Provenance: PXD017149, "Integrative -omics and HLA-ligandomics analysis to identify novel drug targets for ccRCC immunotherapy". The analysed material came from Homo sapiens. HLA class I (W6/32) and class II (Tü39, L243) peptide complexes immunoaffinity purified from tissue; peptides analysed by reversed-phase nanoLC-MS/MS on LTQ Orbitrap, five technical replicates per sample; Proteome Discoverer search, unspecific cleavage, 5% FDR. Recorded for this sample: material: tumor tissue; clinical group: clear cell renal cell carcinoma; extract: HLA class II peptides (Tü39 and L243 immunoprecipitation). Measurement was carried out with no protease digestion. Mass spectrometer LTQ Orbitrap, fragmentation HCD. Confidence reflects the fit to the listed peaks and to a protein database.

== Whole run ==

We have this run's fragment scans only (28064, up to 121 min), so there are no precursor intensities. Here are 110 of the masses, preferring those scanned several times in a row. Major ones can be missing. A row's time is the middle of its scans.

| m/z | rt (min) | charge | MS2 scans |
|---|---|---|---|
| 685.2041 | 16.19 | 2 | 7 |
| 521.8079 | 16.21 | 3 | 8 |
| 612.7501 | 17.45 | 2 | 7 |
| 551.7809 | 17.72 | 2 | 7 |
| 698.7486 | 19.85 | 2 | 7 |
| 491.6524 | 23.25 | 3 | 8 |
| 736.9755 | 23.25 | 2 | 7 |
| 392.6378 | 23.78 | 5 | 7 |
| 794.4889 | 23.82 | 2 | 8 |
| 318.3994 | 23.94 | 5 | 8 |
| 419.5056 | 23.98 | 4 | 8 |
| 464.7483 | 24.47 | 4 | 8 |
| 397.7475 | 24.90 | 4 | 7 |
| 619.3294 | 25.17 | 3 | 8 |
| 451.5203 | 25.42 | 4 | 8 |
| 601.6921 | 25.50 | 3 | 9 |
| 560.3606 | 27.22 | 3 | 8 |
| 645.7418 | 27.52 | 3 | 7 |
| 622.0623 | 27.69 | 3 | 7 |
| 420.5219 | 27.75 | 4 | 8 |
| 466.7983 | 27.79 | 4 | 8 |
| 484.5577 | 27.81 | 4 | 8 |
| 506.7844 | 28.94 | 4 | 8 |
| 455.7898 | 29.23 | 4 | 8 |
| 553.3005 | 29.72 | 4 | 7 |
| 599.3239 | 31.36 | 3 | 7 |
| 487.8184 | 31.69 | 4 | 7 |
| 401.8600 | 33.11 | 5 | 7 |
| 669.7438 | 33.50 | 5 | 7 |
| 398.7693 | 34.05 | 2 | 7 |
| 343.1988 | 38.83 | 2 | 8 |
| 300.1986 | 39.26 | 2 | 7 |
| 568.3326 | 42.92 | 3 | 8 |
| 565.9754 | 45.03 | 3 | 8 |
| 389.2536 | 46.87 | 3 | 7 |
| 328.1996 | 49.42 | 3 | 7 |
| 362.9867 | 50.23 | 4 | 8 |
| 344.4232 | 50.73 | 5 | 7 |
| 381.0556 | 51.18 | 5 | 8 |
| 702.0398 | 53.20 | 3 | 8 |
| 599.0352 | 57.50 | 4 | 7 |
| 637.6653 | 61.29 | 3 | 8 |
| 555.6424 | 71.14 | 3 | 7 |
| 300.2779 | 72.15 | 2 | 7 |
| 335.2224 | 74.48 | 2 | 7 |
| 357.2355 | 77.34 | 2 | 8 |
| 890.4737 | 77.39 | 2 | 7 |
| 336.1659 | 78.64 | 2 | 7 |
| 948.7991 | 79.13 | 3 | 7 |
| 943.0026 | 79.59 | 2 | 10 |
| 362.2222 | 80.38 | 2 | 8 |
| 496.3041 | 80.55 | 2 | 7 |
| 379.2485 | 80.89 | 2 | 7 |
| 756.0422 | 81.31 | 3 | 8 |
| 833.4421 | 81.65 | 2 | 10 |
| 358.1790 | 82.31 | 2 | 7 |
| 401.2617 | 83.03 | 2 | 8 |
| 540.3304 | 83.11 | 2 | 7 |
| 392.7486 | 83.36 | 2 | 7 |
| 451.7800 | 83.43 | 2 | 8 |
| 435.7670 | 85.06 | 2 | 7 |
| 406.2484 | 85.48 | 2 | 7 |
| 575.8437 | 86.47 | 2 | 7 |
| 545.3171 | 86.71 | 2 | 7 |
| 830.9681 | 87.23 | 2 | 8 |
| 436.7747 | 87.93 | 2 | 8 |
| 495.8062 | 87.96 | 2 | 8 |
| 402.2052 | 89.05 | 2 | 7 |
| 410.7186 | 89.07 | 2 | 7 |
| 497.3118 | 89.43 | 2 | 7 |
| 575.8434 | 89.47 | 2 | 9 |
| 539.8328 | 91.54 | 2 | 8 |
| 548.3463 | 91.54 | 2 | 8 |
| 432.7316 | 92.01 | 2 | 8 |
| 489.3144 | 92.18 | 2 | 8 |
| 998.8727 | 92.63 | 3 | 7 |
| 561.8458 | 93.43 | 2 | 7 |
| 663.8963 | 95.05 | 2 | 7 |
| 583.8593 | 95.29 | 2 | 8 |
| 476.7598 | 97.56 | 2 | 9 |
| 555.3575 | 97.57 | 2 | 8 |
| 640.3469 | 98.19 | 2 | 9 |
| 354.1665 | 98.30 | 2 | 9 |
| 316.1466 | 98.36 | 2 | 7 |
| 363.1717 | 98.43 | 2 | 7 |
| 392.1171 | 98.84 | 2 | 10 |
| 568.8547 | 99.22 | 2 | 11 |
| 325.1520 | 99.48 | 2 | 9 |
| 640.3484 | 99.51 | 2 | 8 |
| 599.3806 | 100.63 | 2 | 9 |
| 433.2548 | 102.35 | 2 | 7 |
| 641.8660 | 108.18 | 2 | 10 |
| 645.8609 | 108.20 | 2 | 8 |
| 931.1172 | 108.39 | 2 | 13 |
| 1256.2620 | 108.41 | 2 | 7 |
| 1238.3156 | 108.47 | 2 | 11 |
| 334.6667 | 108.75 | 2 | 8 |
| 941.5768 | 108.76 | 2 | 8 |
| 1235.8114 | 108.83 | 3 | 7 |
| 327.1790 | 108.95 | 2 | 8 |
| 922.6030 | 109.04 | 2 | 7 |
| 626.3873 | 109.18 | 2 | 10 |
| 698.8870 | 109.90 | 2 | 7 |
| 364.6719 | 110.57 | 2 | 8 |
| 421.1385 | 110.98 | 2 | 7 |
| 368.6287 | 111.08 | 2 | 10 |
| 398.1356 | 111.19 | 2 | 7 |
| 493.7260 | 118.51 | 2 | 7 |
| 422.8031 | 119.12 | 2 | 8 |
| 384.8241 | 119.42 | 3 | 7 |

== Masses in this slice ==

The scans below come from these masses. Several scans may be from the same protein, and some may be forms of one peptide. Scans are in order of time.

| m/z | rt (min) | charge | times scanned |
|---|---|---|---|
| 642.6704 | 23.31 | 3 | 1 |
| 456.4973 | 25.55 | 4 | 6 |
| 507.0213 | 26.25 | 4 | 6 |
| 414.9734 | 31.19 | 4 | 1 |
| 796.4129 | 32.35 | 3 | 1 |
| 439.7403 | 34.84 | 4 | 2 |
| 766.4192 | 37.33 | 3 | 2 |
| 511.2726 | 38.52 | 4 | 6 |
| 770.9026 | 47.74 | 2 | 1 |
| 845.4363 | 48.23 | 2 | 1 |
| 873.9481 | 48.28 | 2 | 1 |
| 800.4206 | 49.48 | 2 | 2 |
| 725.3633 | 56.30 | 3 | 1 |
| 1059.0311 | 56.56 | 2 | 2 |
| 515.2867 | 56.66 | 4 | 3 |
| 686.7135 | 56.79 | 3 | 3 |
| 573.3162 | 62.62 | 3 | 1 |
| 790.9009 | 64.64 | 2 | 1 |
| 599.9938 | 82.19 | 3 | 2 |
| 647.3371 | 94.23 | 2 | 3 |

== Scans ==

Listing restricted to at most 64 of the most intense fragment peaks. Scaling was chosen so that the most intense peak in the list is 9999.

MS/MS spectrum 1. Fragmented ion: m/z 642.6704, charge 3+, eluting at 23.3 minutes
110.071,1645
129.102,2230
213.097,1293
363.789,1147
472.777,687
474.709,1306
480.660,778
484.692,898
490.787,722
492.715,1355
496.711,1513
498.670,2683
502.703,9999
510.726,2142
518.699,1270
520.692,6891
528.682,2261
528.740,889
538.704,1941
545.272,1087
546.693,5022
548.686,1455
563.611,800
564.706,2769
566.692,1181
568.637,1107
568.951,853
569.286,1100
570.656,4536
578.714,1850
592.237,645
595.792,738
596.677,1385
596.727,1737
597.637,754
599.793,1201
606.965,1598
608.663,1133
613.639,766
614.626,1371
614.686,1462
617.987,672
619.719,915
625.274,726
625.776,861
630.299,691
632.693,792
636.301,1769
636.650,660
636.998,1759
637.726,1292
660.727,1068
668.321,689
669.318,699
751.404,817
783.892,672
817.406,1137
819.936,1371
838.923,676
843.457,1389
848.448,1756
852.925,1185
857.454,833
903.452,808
Fragment assignments:
213.097: y2 +HG
903.452: y8
751.404: y14^2
819.936: y15^2 +H
857.454: b15^2
848.448: b15-H2O^2
636.998: parent-NH3^3
110.071: immonium H
Leading candidate: TWHKRGGSLPARHQTHG [strong]
From: Basement membrane-specific heparan sulfate proteoglycan core protein (HSPG2, P98160)

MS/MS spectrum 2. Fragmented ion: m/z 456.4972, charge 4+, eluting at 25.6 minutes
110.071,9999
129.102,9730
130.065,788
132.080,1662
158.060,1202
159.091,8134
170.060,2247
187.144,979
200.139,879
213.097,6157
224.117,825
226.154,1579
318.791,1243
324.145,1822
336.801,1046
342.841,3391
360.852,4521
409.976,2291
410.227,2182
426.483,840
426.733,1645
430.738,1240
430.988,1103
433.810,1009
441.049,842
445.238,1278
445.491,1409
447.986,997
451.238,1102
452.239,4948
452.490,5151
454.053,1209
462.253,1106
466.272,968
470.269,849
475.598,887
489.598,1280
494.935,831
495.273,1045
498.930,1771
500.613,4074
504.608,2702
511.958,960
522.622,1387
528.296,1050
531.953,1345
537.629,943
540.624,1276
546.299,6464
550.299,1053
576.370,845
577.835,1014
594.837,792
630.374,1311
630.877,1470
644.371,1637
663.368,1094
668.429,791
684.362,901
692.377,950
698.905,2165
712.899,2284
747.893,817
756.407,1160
Fragment assignments:
213.097: y2 +HG
451.238: y8^2
500.613: y14^3
546.299: y15^3 +H
409.976: y15^4
324.145: b2 +WH
452.239: b3 +K
692.377: b12^2
756.407: b13^2 +Q
504.608: b13^3
537.629: b14^3 +V
747.893: b13-NH3^2
462.253: internal PARH
110.071: immonium H
159.091: immonium W
410.227: y15^4 iso1
Leading candidate: WHKRGGSLPARHQVHG [strong]
From: Basement membrane-specific heparan sulfate proteoglycan core protein (HSPG2, P98160)

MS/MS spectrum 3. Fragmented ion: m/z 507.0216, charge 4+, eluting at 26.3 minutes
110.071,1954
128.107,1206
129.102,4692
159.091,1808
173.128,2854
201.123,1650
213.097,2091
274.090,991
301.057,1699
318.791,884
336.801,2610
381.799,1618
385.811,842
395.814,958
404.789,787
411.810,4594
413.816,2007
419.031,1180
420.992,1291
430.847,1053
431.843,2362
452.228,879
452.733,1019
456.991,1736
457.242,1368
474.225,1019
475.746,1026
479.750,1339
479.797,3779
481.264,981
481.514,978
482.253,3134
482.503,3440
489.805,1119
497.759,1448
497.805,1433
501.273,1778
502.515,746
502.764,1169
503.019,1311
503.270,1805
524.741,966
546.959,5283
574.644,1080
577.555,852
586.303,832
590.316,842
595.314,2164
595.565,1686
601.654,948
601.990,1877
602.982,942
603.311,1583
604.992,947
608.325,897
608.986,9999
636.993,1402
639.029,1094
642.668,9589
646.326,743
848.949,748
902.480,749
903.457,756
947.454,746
Fragment assignments:
213.097: y2 +HG
903.457: y8
452.228: y8^2
501.273: y14^3
546.959: y15^3 +H
608.986: y16^3 +W
456.991: y16^4
642.668: y17^3 +T
482.253: y17^4
201.123: b2 +VT
604.992: b16^3
173.128: a2
502.515: parent-H2O^4
502.764: parent-NH3^4
590.316: internal PARHQ
110.071: immonium H
159.091: immonium W
457.242: y16^4 iso1
482.503: y17^4 iso1
503.019: parent-NH3^4 iso1
503.270: parent-NH3^4 iso2
Leading candidate: VTWHKRGGSLPARHQTHG [strong]
From: Basement membrane-specific heparan sulfate proteoglycan core protein (HSPG2, P98160)

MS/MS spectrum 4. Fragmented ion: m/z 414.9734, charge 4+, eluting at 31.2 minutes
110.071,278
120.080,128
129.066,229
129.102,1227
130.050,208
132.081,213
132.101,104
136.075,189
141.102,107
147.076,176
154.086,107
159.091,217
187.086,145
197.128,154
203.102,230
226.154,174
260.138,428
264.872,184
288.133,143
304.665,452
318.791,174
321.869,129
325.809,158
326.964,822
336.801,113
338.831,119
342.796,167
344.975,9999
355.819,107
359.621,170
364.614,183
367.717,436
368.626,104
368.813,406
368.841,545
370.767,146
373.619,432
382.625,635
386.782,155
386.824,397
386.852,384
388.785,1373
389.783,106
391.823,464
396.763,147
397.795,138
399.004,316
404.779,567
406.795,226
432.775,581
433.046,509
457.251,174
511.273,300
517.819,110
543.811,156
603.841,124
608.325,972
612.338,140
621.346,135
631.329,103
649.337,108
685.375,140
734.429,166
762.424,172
Fragment assignments:
147.076: y1 +Q
511.273: y4 +ARH
608.325: y5 +P
304.665: y5^2
603.841: y11^2
685.375: y12^2 +Y
457.251: y12^3
288.133: b2 +TW
129.066: y1-H2O
130.050: y1-NH3
260.138: a2
110.071: immonium H
136.075: immonium Y
159.091: immonium W
Leading candidate: TWYKRGGSLPARHQ [strong]
From: Basement membrane-specific heparan sulfate proteoglycan core protein (HSPG2, P98160)

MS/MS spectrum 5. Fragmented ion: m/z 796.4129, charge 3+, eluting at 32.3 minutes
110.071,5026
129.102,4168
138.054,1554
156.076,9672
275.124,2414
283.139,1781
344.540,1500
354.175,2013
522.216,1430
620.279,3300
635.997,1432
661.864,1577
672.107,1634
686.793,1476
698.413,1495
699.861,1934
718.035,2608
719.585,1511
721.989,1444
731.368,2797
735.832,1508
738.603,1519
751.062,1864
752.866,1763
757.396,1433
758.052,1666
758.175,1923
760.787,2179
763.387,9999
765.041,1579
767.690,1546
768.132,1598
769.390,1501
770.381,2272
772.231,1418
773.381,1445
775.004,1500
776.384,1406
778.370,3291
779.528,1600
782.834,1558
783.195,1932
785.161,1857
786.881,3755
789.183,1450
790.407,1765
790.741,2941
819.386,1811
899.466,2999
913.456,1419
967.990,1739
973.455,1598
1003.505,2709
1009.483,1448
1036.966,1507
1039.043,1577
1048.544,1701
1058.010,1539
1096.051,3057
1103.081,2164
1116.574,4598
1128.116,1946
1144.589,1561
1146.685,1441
Fragment assignments:
156.076: y1 +H
699.861: y12^2
967.990: y17^2
1003.505: y18^2 +A
1096.051: y20^2 +GQ
1144.589: y21^2 +P
763.387: y21^3
899.466: b17^2
1116.574: b21^2
275.124: y2-H2O
1039.043: b20-H2O^2
790.407: parent-H2O^3
790.741: parent-NH3^3
283.139: internal PGQ
354.175: internal PGQA
110.071: immonium H
Leading candidate: VPGQAHAQVTWHKRGGSLPSHH [strong]
From: Basement membrane-specific heparan sulfate proteoglycan core protein (HSPG2, P98160)

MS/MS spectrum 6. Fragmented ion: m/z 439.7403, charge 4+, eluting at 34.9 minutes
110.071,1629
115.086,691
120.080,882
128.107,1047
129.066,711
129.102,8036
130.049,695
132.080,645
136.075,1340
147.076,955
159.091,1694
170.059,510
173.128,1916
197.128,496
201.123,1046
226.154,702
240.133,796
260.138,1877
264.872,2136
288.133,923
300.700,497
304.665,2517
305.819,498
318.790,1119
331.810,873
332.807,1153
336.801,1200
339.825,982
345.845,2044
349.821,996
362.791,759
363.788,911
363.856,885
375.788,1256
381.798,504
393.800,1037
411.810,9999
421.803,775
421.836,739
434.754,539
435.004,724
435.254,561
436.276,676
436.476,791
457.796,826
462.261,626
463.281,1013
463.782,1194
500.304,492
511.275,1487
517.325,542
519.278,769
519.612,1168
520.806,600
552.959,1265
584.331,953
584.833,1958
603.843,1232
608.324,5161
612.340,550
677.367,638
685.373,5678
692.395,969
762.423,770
Compared with scan 4, this peptide measures about 99.07 Da heavier. Shared peaks include scan 4's y1, y4, y5, y5^2, y11^2 and y12^2.
Fragment assignments:
147.076: y1 +Q
511.275: y4 +ARH
608.324: y5 +P
304.665: y5^2
603.843: y11^2
685.373: y12^2 +Y
519.278: y13^3 +W
552.959: y14^3 +T
201.123: b2 +VT
345.845: b9^3
129.066: y1-H2O
130.049: y1-NH3
173.128: a2
110.071: immonium H
136.075: immonium Y
159.091: immonium W
519.612: y13^3 iso1
Leading candidate: VTWYKRGGSLPARHQ [very strong]
From: Basement membrane-specific heparan sulfate proteoglycan core protein (HSPG2, P98160)

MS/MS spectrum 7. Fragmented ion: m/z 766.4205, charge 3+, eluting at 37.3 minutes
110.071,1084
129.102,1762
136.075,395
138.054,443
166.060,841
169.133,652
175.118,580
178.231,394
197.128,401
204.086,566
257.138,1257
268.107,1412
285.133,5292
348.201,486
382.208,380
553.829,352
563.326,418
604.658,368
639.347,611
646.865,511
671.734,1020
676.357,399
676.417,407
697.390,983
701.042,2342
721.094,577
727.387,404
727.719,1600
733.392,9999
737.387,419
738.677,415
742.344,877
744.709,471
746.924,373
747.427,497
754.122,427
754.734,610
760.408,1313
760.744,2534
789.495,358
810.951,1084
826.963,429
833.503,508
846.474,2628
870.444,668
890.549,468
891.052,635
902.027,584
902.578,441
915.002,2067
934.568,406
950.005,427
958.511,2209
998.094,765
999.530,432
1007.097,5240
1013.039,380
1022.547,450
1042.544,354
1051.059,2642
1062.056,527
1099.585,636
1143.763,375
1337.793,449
Fragment assignments:
175.118: y1 +R
553.829: y10^2
646.865: y11^2 +W
697.390: y12^2 +T
746.924: y13^2 +V
810.951: y14^2 +Q
846.474: y15^2 +A
915.002: y16^2 +H
958.511: y17^2 +S
1022.547: y18^2 +Q
1051.059: y19^2 +G
701.042: y19^3
1099.585: y20^2 +P
733.392: y20^3
197.128: b2 +VP
382.208: b4 +GQ
1062.056: b20^2
950.005: y17-NH3^2
1042.544: y19-NH3^2
169.133: a2
760.408: parent-H2O^3
760.744: parent-NH3^3
110.071: immonium H
747.427: y13^2 iso1
Leading candidate: VPGQSHAQVTWHKRGGSLPVR [very strong]
From: Basement membrane-specific heparan sulfate proteoglycan core protein (HSPG2, P98160)

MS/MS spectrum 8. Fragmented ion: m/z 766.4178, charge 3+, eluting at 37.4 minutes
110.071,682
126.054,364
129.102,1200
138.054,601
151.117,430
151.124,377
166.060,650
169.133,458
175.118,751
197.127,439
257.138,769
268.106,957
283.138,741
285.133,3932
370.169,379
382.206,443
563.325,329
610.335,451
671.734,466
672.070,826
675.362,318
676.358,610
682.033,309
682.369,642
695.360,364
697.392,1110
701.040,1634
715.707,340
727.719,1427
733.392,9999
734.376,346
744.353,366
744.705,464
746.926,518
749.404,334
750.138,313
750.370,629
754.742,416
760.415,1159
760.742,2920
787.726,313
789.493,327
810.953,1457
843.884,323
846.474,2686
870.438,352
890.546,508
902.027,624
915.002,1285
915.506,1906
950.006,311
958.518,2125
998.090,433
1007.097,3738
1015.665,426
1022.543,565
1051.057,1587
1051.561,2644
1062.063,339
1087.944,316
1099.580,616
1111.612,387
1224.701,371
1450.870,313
Same precursor as scan 7 and at about the same time. Recurring here: that scan's y15^2, y16^2, y17^2, y18^2, y19^2, y19^3, y20^2 and y20^3.
Fragment assignments:
175.118: y1 +R
697.392: y12^2
746.926: y13^2 +V
810.953: y14^2 +Q
846.474: y15^2 +A
915.002: y16^2 +H
958.518: y17^2 +S
1022.543: y18^2 +Q
682.033: y18^3
1051.057: y19^2 +G
701.040: y19^3
1099.580: y20^2 +P
733.392: y20^3
197.127: b2 +VP
382.206: b4 +GQ
1062.063: b20^2
950.006: y17-NH3^2
169.133: a2
760.415: parent-H2O^3
760.742: parent-NH3^3
283.138: internal PGQ
370.169: internal PGQS
110.071: immonium H
682.369: y18^3 iso1
915.506: y16^2 iso1
1051.561: y19^2 iso1
Leading candidate: VPGQSHAQVTWHKRGGSLPVR [very strong]
From: Basement membrane-specific heparan sulfate proteoglycan core protein (HSPG2, P98160)

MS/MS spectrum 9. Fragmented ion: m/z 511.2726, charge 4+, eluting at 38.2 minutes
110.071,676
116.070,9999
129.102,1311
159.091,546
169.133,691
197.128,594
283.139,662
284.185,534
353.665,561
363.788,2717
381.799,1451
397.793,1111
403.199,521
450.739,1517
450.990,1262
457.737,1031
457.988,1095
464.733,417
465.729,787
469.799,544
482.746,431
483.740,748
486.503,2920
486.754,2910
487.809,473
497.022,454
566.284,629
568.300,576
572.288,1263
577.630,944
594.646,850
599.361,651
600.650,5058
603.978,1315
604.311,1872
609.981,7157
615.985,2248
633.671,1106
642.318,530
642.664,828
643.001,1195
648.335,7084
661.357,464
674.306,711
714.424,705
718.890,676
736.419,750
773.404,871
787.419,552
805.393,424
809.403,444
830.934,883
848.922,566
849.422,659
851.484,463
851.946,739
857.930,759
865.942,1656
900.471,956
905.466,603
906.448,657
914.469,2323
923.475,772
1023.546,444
Compared with scan 8, this peptide measures about 255.17 Da lighter. The peaks in common include that scan's b2. Shifted by that mass, divided by the ion's charge: scan 8's y15^2 to 718.890 (y13^2 here), y16^2 to 787.419 (y14^2 here), y17^2 to 830.934 (y15^2 here), y19^2 to 923.475 (y17^2 here), y19^3 to 615.985 (y17^3 here).
Fragment assignments:
116.070: y1 +P
714.424: y7
851.484: y8 +H
718.890: y13^2
787.419: y14^2 +H
830.934: y15^2 +S
923.475: y17^2 +GQ
615.985: y17^3
648.335: y18^3 +P
486.503: y18^4
197.128: b2 +VP
805.393: b8
403.199: b8^2
643.001: b18^3
914.469: y17-H2O^2
169.133: a2
283.139: internal PGQ
110.071: immonium H
159.091: immonium W
486.754: y18^4 iso1
Leading candidate: VPGQSHAQVTWHKRGGSLP [very strong]
From: Basement membrane-specific heparan sulfate proteoglycan core protein (HSPG2, P98160)

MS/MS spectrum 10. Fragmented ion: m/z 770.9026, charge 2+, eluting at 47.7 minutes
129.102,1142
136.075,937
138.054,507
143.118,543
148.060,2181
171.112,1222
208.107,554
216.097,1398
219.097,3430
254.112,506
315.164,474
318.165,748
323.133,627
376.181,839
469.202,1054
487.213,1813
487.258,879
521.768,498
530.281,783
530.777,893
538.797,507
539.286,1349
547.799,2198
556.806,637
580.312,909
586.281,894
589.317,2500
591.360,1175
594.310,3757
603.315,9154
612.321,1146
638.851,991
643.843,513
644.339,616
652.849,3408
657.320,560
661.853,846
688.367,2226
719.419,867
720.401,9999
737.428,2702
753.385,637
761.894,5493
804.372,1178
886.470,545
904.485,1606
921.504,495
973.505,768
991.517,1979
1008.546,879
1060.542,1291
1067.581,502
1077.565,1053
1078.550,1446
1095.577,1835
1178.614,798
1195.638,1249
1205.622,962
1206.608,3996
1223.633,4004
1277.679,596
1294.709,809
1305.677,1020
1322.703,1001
Fragment assignments:
148.060: y1 +E
219.097: y2 +A
318.165: y3 +V
804.372: y8
737.428: b6
1008.546: b9 +PSS
1095.577: b10 +S
1223.633: b11 +Q
612.321: b11^2
1322.703: b12 +V
661.853: b12^2
208.107: b2-H2O
591.360: b5-NH3
719.419: b6-H2O
720.401: b6-NH3
904.485: b8-NH3
991.517: b9-NH3
1077.565: b10-H2O
1078.550: b10-NH3
539.286: b10-H2O^2
1205.622: b11-H2O
1206.608: b11-NH3
603.315: b11-H2O^2
1305.677: b12-NH3
652.849: b12-H2O^2
688.367: b13-H2O^2
1067.581: a10
1195.638: a11
1294.709: a12
761.894: parent-H2O^2
143.118: internal VA-CO
171.112: internal VA
216.097: internal SQ
315.164: internal SQV
487.213: internal PSSSQ
586.281: internal PSSSQV
Leading candidate: QPIRIEPSSSQVAE [very strong]
From: Basement membrane-specific heparan sulfate proteoglycan core protein (HSPG2, P98160)

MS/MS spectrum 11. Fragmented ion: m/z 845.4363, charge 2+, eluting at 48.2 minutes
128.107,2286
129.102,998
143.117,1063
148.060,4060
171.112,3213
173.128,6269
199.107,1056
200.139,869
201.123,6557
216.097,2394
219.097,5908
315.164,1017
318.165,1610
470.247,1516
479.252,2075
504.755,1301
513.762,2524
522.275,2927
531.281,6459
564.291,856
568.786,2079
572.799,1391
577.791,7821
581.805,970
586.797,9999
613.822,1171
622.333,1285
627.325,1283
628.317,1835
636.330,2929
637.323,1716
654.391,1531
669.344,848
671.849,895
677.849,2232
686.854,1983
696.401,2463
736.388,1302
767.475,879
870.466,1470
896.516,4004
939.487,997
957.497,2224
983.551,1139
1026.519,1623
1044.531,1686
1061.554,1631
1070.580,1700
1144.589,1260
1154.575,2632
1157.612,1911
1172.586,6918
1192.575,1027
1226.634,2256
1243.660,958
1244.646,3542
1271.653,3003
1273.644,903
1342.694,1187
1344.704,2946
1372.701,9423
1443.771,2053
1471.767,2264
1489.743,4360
Fragment assignments:
148.060: y1 +E
219.097: y2 +A
318.165: y3 +V
1192.575: y11
1489.743: y14 +PTV
201.123: b2 +VT
654.391: b6
767.475: b7 +I
896.516: b8 +E
983.551: b9 +S
1070.580: b10 +S
1157.612: b11 +S
1244.646: b12 +S
1372.701: b13 +Q
686.854: b13^2
1471.767: b14 +V
736.388: b14^2
1273.644: y12-H2O
637.323: y12-H2O^2
1226.634: b12-H2O
613.822: b12-H2O^2
677.849: b13-H2O^2
173.128: a2
1344.704: a13
1443.771: a14
143.117: internal VA-CO
171.112: internal VA
199.107: internal TP
216.097: internal SQ
315.164: internal SQV
696.401: internal PTVRIE
Leading candidate: VTPTVRIESSSSQVAE [very strong]
From: Basement membrane-specific heparan sulfate proteoglycan core protein (HSPG2, P98160)

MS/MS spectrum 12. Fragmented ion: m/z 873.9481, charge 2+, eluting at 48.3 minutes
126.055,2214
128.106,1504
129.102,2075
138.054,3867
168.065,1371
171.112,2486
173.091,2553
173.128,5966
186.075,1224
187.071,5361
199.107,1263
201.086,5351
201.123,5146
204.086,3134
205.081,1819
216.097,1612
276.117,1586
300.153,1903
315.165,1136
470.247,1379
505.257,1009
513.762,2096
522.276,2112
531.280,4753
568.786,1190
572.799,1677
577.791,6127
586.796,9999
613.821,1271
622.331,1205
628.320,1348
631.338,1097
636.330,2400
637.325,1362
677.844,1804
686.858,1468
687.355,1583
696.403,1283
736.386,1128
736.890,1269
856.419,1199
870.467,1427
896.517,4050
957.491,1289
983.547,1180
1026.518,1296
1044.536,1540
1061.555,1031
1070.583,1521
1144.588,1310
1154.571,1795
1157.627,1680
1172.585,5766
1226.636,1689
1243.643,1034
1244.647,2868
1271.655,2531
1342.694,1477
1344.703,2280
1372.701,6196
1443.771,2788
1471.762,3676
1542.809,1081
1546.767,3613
Relative to scan 11, this peptide measures about 57.02 Da heavier. Recurring here: that scan's b9, b10, b11, b12, b13, b13^2, b14 and b14^2. Shifted by that mass: scan 11's y1 to 205.081 (y2 here), y2 to 276.117 (y3 here), y14 to 1546.767 (y15 here).
Fragment assignments:
205.081: y2 +EG
276.117: y3 +A
1546.767: y15
201.123: b2 +VT
896.517: b8
983.547: b9 +S
1070.583: b10 +S
1157.627: b11 +S
1244.647: b12 +S
1372.701: b13 +Q
686.858: b13^2
1471.762: b14 +V
736.386: b14^2
1542.809: b15 +A
187.071: y2-H2O
1226.636: b12-H2O
613.821: b12-H2O^2
677.844: b13-H2O^2
173.128: a2
1344.703: a13
1443.771: a14
300.153: internal TPT
315.165: internal SQV
696.403: internal PTVRIE
687.355: b13^2 iso1
736.890: b14^2 iso1
Leading candidate: VTPTVRIESSSSQVAEG [very strong]
From: Basement membrane-specific heparan sulfate proteoglycan core protein (HSPG2, P98160)

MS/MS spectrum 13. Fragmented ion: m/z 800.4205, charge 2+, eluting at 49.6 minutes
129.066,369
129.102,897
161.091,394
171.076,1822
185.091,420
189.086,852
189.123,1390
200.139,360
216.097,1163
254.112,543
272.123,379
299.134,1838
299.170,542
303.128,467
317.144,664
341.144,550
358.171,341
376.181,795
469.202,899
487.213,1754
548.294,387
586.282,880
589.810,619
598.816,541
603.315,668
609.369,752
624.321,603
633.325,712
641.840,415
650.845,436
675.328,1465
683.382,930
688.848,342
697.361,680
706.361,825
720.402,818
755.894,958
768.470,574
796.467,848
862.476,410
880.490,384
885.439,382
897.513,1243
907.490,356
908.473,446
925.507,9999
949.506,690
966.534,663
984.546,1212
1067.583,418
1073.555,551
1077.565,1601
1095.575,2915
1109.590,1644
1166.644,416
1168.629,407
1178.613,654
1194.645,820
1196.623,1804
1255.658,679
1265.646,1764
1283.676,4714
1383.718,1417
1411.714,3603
Fragment assignments:
189.123: y2 +VA
675.328: y7
1073.555: y10 +RIE
189.086: b2 +ST
317.144: b3 +Q
683.382: b6 +PIR
796.467: b7 +I
925.507: b8 +E
1109.590: b10 +PS
1196.623: b11 +S
598.816: b11^2
1411.714: b13 +SQ
706.361: b13^2
755.894: b14^2 +V
299.170: y3-H2O
1168.629: y11-H2O
171.076: b2-H2O
299.134: b3-H2O
907.490: b8-H2O
908.473: b8-NH3
1178.613: b11-H2O
589.810: b11-H2O^2
1265.646: b12-H2O
633.325: b12-H2O^2
697.361: b13-H2O^2
161.091: a2
768.470: a7
897.513: a8
1383.718: a13
185.091: internal PS
216.097: internal SQ
254.112: internal PSS-H2O
272.123: internal PSS
303.128: internal SSQ
487.213: internal PSSSQ
586.282: internal PSSSQV
609.369: internal PIRIE
Leading candidate: STQPIRIEPSSSQVA [very strong]
From: Basement membrane-specific heparan sulfate proteoglycan core protein (HSPG2, P98160)

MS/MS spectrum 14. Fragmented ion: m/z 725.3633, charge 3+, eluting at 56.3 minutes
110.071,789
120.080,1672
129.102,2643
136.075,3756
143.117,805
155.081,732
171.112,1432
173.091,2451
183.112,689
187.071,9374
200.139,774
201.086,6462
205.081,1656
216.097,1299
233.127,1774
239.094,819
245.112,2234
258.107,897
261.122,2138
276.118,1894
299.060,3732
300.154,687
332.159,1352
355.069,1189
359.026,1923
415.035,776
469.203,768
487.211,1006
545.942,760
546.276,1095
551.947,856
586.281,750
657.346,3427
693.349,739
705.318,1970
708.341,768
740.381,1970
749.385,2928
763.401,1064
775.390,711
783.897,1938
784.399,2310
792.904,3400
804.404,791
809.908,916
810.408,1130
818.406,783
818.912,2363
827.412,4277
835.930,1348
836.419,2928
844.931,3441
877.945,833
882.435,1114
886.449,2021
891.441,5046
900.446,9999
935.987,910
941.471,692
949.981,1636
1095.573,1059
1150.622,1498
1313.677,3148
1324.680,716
Fragment assignments:
205.081: y2 +EG
276.118: y3 +A
261.122: b2 +YP
332.159: b3 +A
705.318: b7
1313.677: b12
657.346: b12^2
749.385: b14^2 +PS
792.904: b15^2 +S
836.419: b16^2 +S
900.446: b17^2 +Q
949.981: b18^2 +V
187.071: y2-H2O
258.107: y3-H2O
740.381: b14-H2O^2
783.897: b15-H2O^2
827.412: b16-H2O^2
891.441: b17-H2O^2
941.471: b18-NH3^2
233.127: a2
143.117: internal VA-CO
171.112: internal VA
173.091: internal AE-CO
201.086: internal AE
216.097: internal SQ
300.154: internal VAE
487.211: internal PSSSQ
586.281: internal PSSSQV
136.075: immonium Y
784.399: b15-H2O^2 iso1
Leading candidate: YPAGSTQPIRIEPSSSQVAEG [very strong]
From: Basement membrane-specific heparan sulfate proteoglycan core protein (HSPG2, P98160)

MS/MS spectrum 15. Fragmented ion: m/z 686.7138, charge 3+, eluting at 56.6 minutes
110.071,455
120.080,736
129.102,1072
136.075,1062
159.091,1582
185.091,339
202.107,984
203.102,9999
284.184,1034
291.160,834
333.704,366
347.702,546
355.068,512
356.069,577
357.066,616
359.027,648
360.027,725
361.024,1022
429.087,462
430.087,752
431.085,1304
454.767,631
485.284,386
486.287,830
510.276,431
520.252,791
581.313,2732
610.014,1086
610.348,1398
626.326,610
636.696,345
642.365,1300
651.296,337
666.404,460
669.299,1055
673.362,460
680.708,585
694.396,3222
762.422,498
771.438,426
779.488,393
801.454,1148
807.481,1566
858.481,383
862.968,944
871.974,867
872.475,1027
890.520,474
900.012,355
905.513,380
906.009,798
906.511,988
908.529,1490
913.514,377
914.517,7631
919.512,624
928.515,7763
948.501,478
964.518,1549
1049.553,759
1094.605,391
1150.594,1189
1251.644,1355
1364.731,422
Fragment assignments:
203.102: y2 +PS
673.362: y7
801.454: y8 +K
964.518: y9 +Y
1150.594: y10 +W
1251.644: y11 +T
626.326: y11^2
1364.731: y12 +I
510.276: b4
581.313: b5 +A
291.160: b5^2
694.396: b6 +I
347.702: b6^2
807.481: b7 +I
908.529: b8 +T
454.767: b8^2
1094.605: b9 +W
771.438: b12^2 +YKR
871.974: b15^2 +GGS
928.515: b16^2 +L
185.091: y2-H2O
890.520: b8-H2O
862.968: b15-H2O^2
919.512: b16-H2O^2
666.404: a6
779.488: a7
680.708: parent-H2O^3
136.075: immonium Y
159.091: immonium W
872.475: b15^2 iso1
Leading candidate: RQPQAIITWYKRGGSLPS [very strong]
From: Basement membrane-specific heparan sulfate proteoglycan core protein (HSPG2, P98160)

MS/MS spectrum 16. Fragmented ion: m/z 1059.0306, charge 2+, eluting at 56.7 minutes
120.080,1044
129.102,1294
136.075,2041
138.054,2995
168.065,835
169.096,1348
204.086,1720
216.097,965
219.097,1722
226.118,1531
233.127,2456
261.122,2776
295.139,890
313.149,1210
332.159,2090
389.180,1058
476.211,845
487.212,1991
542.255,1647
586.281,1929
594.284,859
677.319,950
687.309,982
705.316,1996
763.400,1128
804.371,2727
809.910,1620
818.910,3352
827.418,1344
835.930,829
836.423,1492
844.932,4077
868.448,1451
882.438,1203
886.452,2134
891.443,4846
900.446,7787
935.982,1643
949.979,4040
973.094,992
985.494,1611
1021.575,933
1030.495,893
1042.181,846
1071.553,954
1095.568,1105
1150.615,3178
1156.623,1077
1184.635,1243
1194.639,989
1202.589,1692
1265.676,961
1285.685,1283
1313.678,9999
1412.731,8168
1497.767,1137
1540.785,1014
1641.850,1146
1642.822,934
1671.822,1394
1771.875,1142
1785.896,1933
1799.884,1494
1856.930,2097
Compared with scan 14, the neutral mass is about 57.02 Da lighter. Recurring here: scan 14's b2, b3, b7, b12, b16^2, b17^2 and b18^2. Moved by the same mass: that scan's y3 to 219.097 (y2 here).
Fragment assignments:
219.097: y2 +AE
804.371: y8
1202.589: y11 +RIE
1412.731: y13 +PI
1540.785: y14 +Q
1641.850: y15 +T
1785.896: y17 +GS
1856.930: y18 +A
261.122: b2 +YP
332.159: b3 +A
389.180: b4 +G
476.211: b5 +S
705.316: b7 +TQ
1071.553: b10 +PIR
1184.635: b11 +I
1313.678: b12 +E
1497.767: b14 +PS
1671.822: b16 +SS
836.423: b16^2
1799.884: b17 +Q
900.446: b17^2
949.979: b18^2 +V
985.494: b19^2 +A
687.309: b7-H2O
827.418: b16-H2O^2
891.443: b17-H2O^2
233.127: a2
677.319: a7
1285.685: a12
169.096: internal PA
216.097: internal SQ
226.118: internal QP
313.149: internal PAGS
487.212: internal PSSSQ
542.255: internal PAGSTQ
586.281: internal PSSSQV
136.075: immonium Y
Leading candidate: YPAGSTQPIRIEPSSSQVAE [very strong]
From: Basement membrane-specific heparan sulfate proteoglycan core protein (HSPG2, P98160)

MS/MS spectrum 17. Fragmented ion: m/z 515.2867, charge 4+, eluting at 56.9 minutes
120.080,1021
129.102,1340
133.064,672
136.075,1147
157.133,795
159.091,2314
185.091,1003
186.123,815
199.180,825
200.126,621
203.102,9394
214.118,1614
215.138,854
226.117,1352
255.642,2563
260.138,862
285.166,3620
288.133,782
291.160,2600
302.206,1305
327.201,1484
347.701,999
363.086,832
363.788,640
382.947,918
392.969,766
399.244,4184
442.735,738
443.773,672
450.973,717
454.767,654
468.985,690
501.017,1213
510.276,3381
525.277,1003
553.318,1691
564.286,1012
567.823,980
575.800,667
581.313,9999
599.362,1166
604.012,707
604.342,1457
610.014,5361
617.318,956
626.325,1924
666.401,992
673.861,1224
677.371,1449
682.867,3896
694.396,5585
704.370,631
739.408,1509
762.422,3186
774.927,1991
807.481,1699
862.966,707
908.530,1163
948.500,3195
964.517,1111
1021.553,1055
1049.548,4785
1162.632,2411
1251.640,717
Same neutral mass as scan 15, in a different charge state and at about the same time. The peaks in common include scan 15's b6^2, b7, b8, b8^2, y2, y9, y11 and y11^2.
Fragment assignments:
203.102: y2 +PS
964.517: y9
575.800: y10^2 +W
1251.640: y11 +T
626.325: y11^2
682.867: y12^2 +I
739.408: y13^2 +I
774.927: y14^2 +A
285.166: b2 +RQ
510.276: b4 +PQ
255.642: b4^2
581.313: b5 +A
291.160: b5^2
694.396: b6 +I
347.701: b6^2
807.481: b7 +I
908.530: b8 +T
454.767: b8^2
185.091: y2-H2O
617.318: y11-H2O^2
673.861: y12-H2O^2
564.286: b5-NH3
677.371: b6-NH3
862.966: b15-H2O^2
553.318: a5
666.401: a6
215.138: internal IT
226.117: internal QP
260.138: internal TW-CO
288.133: internal TW
399.244: internal KRGG
136.075: immonium Y
159.091: immonium W
Leading candidate: RQPQAIITWYKRGGSLPS [strong]
From: Basement membrane-specific heparan sulfate proteoglycan core protein (HSPG2, P98160)

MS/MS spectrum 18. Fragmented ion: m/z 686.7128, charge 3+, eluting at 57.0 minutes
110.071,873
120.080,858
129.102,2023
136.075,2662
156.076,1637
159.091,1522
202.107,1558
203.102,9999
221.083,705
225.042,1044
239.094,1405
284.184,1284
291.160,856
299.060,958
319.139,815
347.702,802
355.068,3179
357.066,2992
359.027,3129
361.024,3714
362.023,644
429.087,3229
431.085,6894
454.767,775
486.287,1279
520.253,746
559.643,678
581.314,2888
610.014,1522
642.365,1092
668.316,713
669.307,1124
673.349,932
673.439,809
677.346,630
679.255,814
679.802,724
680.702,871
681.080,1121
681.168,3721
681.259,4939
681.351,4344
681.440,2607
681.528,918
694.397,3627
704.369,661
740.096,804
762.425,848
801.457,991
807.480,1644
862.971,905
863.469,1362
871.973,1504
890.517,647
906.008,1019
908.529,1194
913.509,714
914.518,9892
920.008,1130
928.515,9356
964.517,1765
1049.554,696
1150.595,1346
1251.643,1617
Same neutral mass as scan 17, at another charge and at about the same time. Shared peaks include scan 17's b6, b6^2, b7, b8, b8^2, y2, y9 and y11.
Fragment assignments:
203.102: y2 +PS
801.457: y8
964.517: y9 +Y
1150.595: y10 +W
1251.643: y11 +T
559.643: y15^3
581.314: b5
291.160: b5^2
694.397: b6 +I
347.702: b6^2
807.480: b7 +I
908.529: b8 +T
454.767: b8^2
871.973: b15^2
928.515: b16^2 +L
890.517: b8-H2O
762.425: b12-H2O^2
862.971: b15-H2O^2
920.008: b16-NH3^2
680.702: parent-H2O^3
136.075: immonium Y
159.091: immonium W
863.469: b15-H2O^2 iso1
Leading candidate: RQPQAIITWYKRGGSLPS [strong]
From: Basement membrane-specific heparan sulfate proteoglycan core protein (HSPG2, P98160)

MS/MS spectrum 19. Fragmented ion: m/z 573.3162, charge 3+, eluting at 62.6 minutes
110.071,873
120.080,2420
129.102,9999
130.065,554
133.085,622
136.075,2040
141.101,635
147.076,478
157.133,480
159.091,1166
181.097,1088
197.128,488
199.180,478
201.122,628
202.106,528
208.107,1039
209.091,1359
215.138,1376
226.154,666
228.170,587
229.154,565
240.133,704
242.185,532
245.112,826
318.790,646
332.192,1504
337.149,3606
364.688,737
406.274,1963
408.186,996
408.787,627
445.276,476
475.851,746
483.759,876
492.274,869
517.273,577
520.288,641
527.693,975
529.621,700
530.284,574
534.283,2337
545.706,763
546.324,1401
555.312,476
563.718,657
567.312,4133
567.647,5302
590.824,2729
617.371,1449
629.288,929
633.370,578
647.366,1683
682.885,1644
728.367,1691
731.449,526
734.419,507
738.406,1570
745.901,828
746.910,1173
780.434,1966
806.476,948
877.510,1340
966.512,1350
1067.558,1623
Fragment assignments:
617.371: y6
780.434: y7 +Y
966.512: y8 +W
483.759: y8^2
1067.558: y9 +T
534.283: y9^2
590.824: y10^2 +I
647.366: y11^2 +I
682.885: y12^2 +A
746.910: y13^2 +Q
201.122: y2-H2O
738.406: y13-NH3^2
208.107: b2-H2O
209.091: b2-NH3
337.149: b3-NH3
408.186: b4-NH3
520.288: b5-H2O
633.370: b6-H2O
734.419: b7-H2O
567.312: parent-H2O^3
197.128: internal IT-H2O
215.138: internal IT
136.075: immonium Y
159.091: immonium W
567.647: parent-H2O^3 iso1
Leading candidate: QPQAIITWYKRGGSL [very strong]
From: Basement membrane-specific heparan sulfate proteoglycan core protein (HSPG2, P98160)

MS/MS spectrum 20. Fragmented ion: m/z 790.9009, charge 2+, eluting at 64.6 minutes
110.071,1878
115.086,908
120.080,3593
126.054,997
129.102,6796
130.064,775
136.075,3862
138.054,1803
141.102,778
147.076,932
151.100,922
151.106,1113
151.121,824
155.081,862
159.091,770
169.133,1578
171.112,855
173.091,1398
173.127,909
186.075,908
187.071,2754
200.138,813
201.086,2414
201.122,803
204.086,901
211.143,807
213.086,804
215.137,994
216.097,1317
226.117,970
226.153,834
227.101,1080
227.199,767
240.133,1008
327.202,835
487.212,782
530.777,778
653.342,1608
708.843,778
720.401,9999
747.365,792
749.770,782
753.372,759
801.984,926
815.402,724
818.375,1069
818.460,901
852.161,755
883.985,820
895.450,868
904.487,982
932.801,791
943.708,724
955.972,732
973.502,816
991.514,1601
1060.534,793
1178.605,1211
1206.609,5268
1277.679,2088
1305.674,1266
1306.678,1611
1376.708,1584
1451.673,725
Fragment assignments:
720.401: b6
904.487: b8 +PS
991.514: b9 +S
1206.609: b11 +SQ
1305.674: b12 +V
653.342: b12^2
1376.708: b13 +A
753.372: b14^2 +E
187.071: y2-H2O
973.502: b9-H2O
1060.534: b10-H2O
530.777: b10-H2O^2
1178.605: a11
1277.679: a12
487.212: internal PSSSQ
1306.678: b12 iso1
Leading candidate: [Gln->pyro-Glu]-QPIRIEPSSSQVAEG [very strong]
From: Basement membrane-specific heparan sulfate proteoglycan core protein (HSPG2, P98160)

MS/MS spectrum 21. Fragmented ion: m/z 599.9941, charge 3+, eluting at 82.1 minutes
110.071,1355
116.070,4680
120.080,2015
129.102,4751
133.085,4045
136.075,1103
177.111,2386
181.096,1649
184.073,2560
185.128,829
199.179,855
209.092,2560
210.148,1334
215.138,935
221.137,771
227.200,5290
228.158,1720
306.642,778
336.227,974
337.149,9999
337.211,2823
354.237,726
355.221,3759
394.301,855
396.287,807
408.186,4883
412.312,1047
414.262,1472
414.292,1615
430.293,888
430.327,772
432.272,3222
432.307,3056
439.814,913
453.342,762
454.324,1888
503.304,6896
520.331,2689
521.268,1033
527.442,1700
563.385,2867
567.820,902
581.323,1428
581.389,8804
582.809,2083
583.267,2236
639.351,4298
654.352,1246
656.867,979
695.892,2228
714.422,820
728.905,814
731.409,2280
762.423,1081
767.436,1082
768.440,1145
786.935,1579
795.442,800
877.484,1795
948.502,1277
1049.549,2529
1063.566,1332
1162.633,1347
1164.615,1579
Fragment assignments:
116.070: y1 +P
714.422: y7
877.484: y8 +Y
1063.566: y9 +W
1164.615: y10 +T
582.809: y10^2
639.351: y11^2 +I
695.892: y12^2 +I
731.409: y13^2 +A
795.442: y14^2 +Q
209.092: b2 +[Gln->pyro-Glu]-QP
337.149: b3 +Q
408.186: b4 +A
521.268: b5 +I
181.096: a2
136.075: immonium Y
Leading candidate: [Gln->pyro-Glu]-QPQAIITWYKRGGSLP [very strong]
From: Basement membrane-specific heparan sulfate proteoglycan core protein (HSPG2, P98160)

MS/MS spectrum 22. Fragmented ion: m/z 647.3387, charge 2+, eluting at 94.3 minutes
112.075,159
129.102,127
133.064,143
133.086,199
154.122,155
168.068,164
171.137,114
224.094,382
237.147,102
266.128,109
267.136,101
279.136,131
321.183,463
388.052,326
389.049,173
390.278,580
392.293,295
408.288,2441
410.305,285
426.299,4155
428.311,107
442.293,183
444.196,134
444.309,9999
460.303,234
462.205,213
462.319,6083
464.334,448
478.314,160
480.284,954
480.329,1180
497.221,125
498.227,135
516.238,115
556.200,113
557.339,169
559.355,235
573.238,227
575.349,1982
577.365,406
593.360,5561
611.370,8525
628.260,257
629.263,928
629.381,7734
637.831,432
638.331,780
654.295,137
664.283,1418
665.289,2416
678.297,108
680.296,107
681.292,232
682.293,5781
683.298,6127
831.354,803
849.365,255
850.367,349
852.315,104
Fragment assignments: no assignments
Leading candidate: unknown

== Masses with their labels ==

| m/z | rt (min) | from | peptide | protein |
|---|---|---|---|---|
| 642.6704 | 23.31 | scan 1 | TWHKRGGSLPARHQTHG | HSPG2 |
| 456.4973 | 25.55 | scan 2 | WHKRGGSLPARHQVHG | HSPG2 |
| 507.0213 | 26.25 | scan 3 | VTWHKRGGSLPARHQTHG | HSPG2 |
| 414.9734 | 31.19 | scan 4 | TWYKRGGSLPARHQ | HSPG2 |
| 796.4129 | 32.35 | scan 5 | VPGQAHAQVTWHKRGGSLPSHH | HSPG2 |
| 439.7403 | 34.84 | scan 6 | VTWYKRGGSLPARHQ | HSPG2 |
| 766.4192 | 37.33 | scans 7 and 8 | VPGQSHAQVTWHKRGGSLPVR | HSPG2 |
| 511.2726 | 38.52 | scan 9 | VPGQSHAQVTWHKRGGSLP | HSPG2 |
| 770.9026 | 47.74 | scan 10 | QPIRIEPSSSQVAE | HSPG2 |
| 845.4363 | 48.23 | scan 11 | VTPTVRIESSSSQVAE | HSPG2 |
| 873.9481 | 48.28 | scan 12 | VTPTVRIESSSSQVAEG | HSPG2 |
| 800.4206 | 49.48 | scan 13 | STQPIRIEPSSSQVA | HSPG2 |
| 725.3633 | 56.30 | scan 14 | YPAGSTQPIRIEPSSSQVAEG | HSPG2 |
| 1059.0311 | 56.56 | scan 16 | YPAGSTQPIRIEPSSSQVAE | HSPG2 |
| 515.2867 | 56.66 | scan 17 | RQPQAIITWYKRGGSLPS | HSPG2 |
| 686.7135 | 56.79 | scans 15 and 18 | RQPQAIITWYKRGGSLPS | HSPG2 |
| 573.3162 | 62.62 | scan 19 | QPQAIITWYKRGGSL | HSPG2 |
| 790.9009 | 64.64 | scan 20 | [Gln->pyro-Glu]-QPIRIEPSSSQVAEG | HSPG2 |
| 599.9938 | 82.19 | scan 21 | [Gln->pyro-Glu]-QPQAIITWYKRGGSLP | HSPG2 |
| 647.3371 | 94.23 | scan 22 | unassigned | - |

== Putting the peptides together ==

- Scans 1, 2, 3, 4, 5, 6, 7, 8, 9, 10, 11, 12, 13, 14, 15, 16, 17, 18, 19, 20 and 21: 18 peptides of Basement membrane-specific heparan sulfate proteoglycan core protein (HSPG2, P98160). These scans cover residues 2183-2200, 2276-2290, 2335-2355, 2364-2384, 2435-2451, 2470-2485, 2655-2672 and 2750-2771 of its 4391 residues.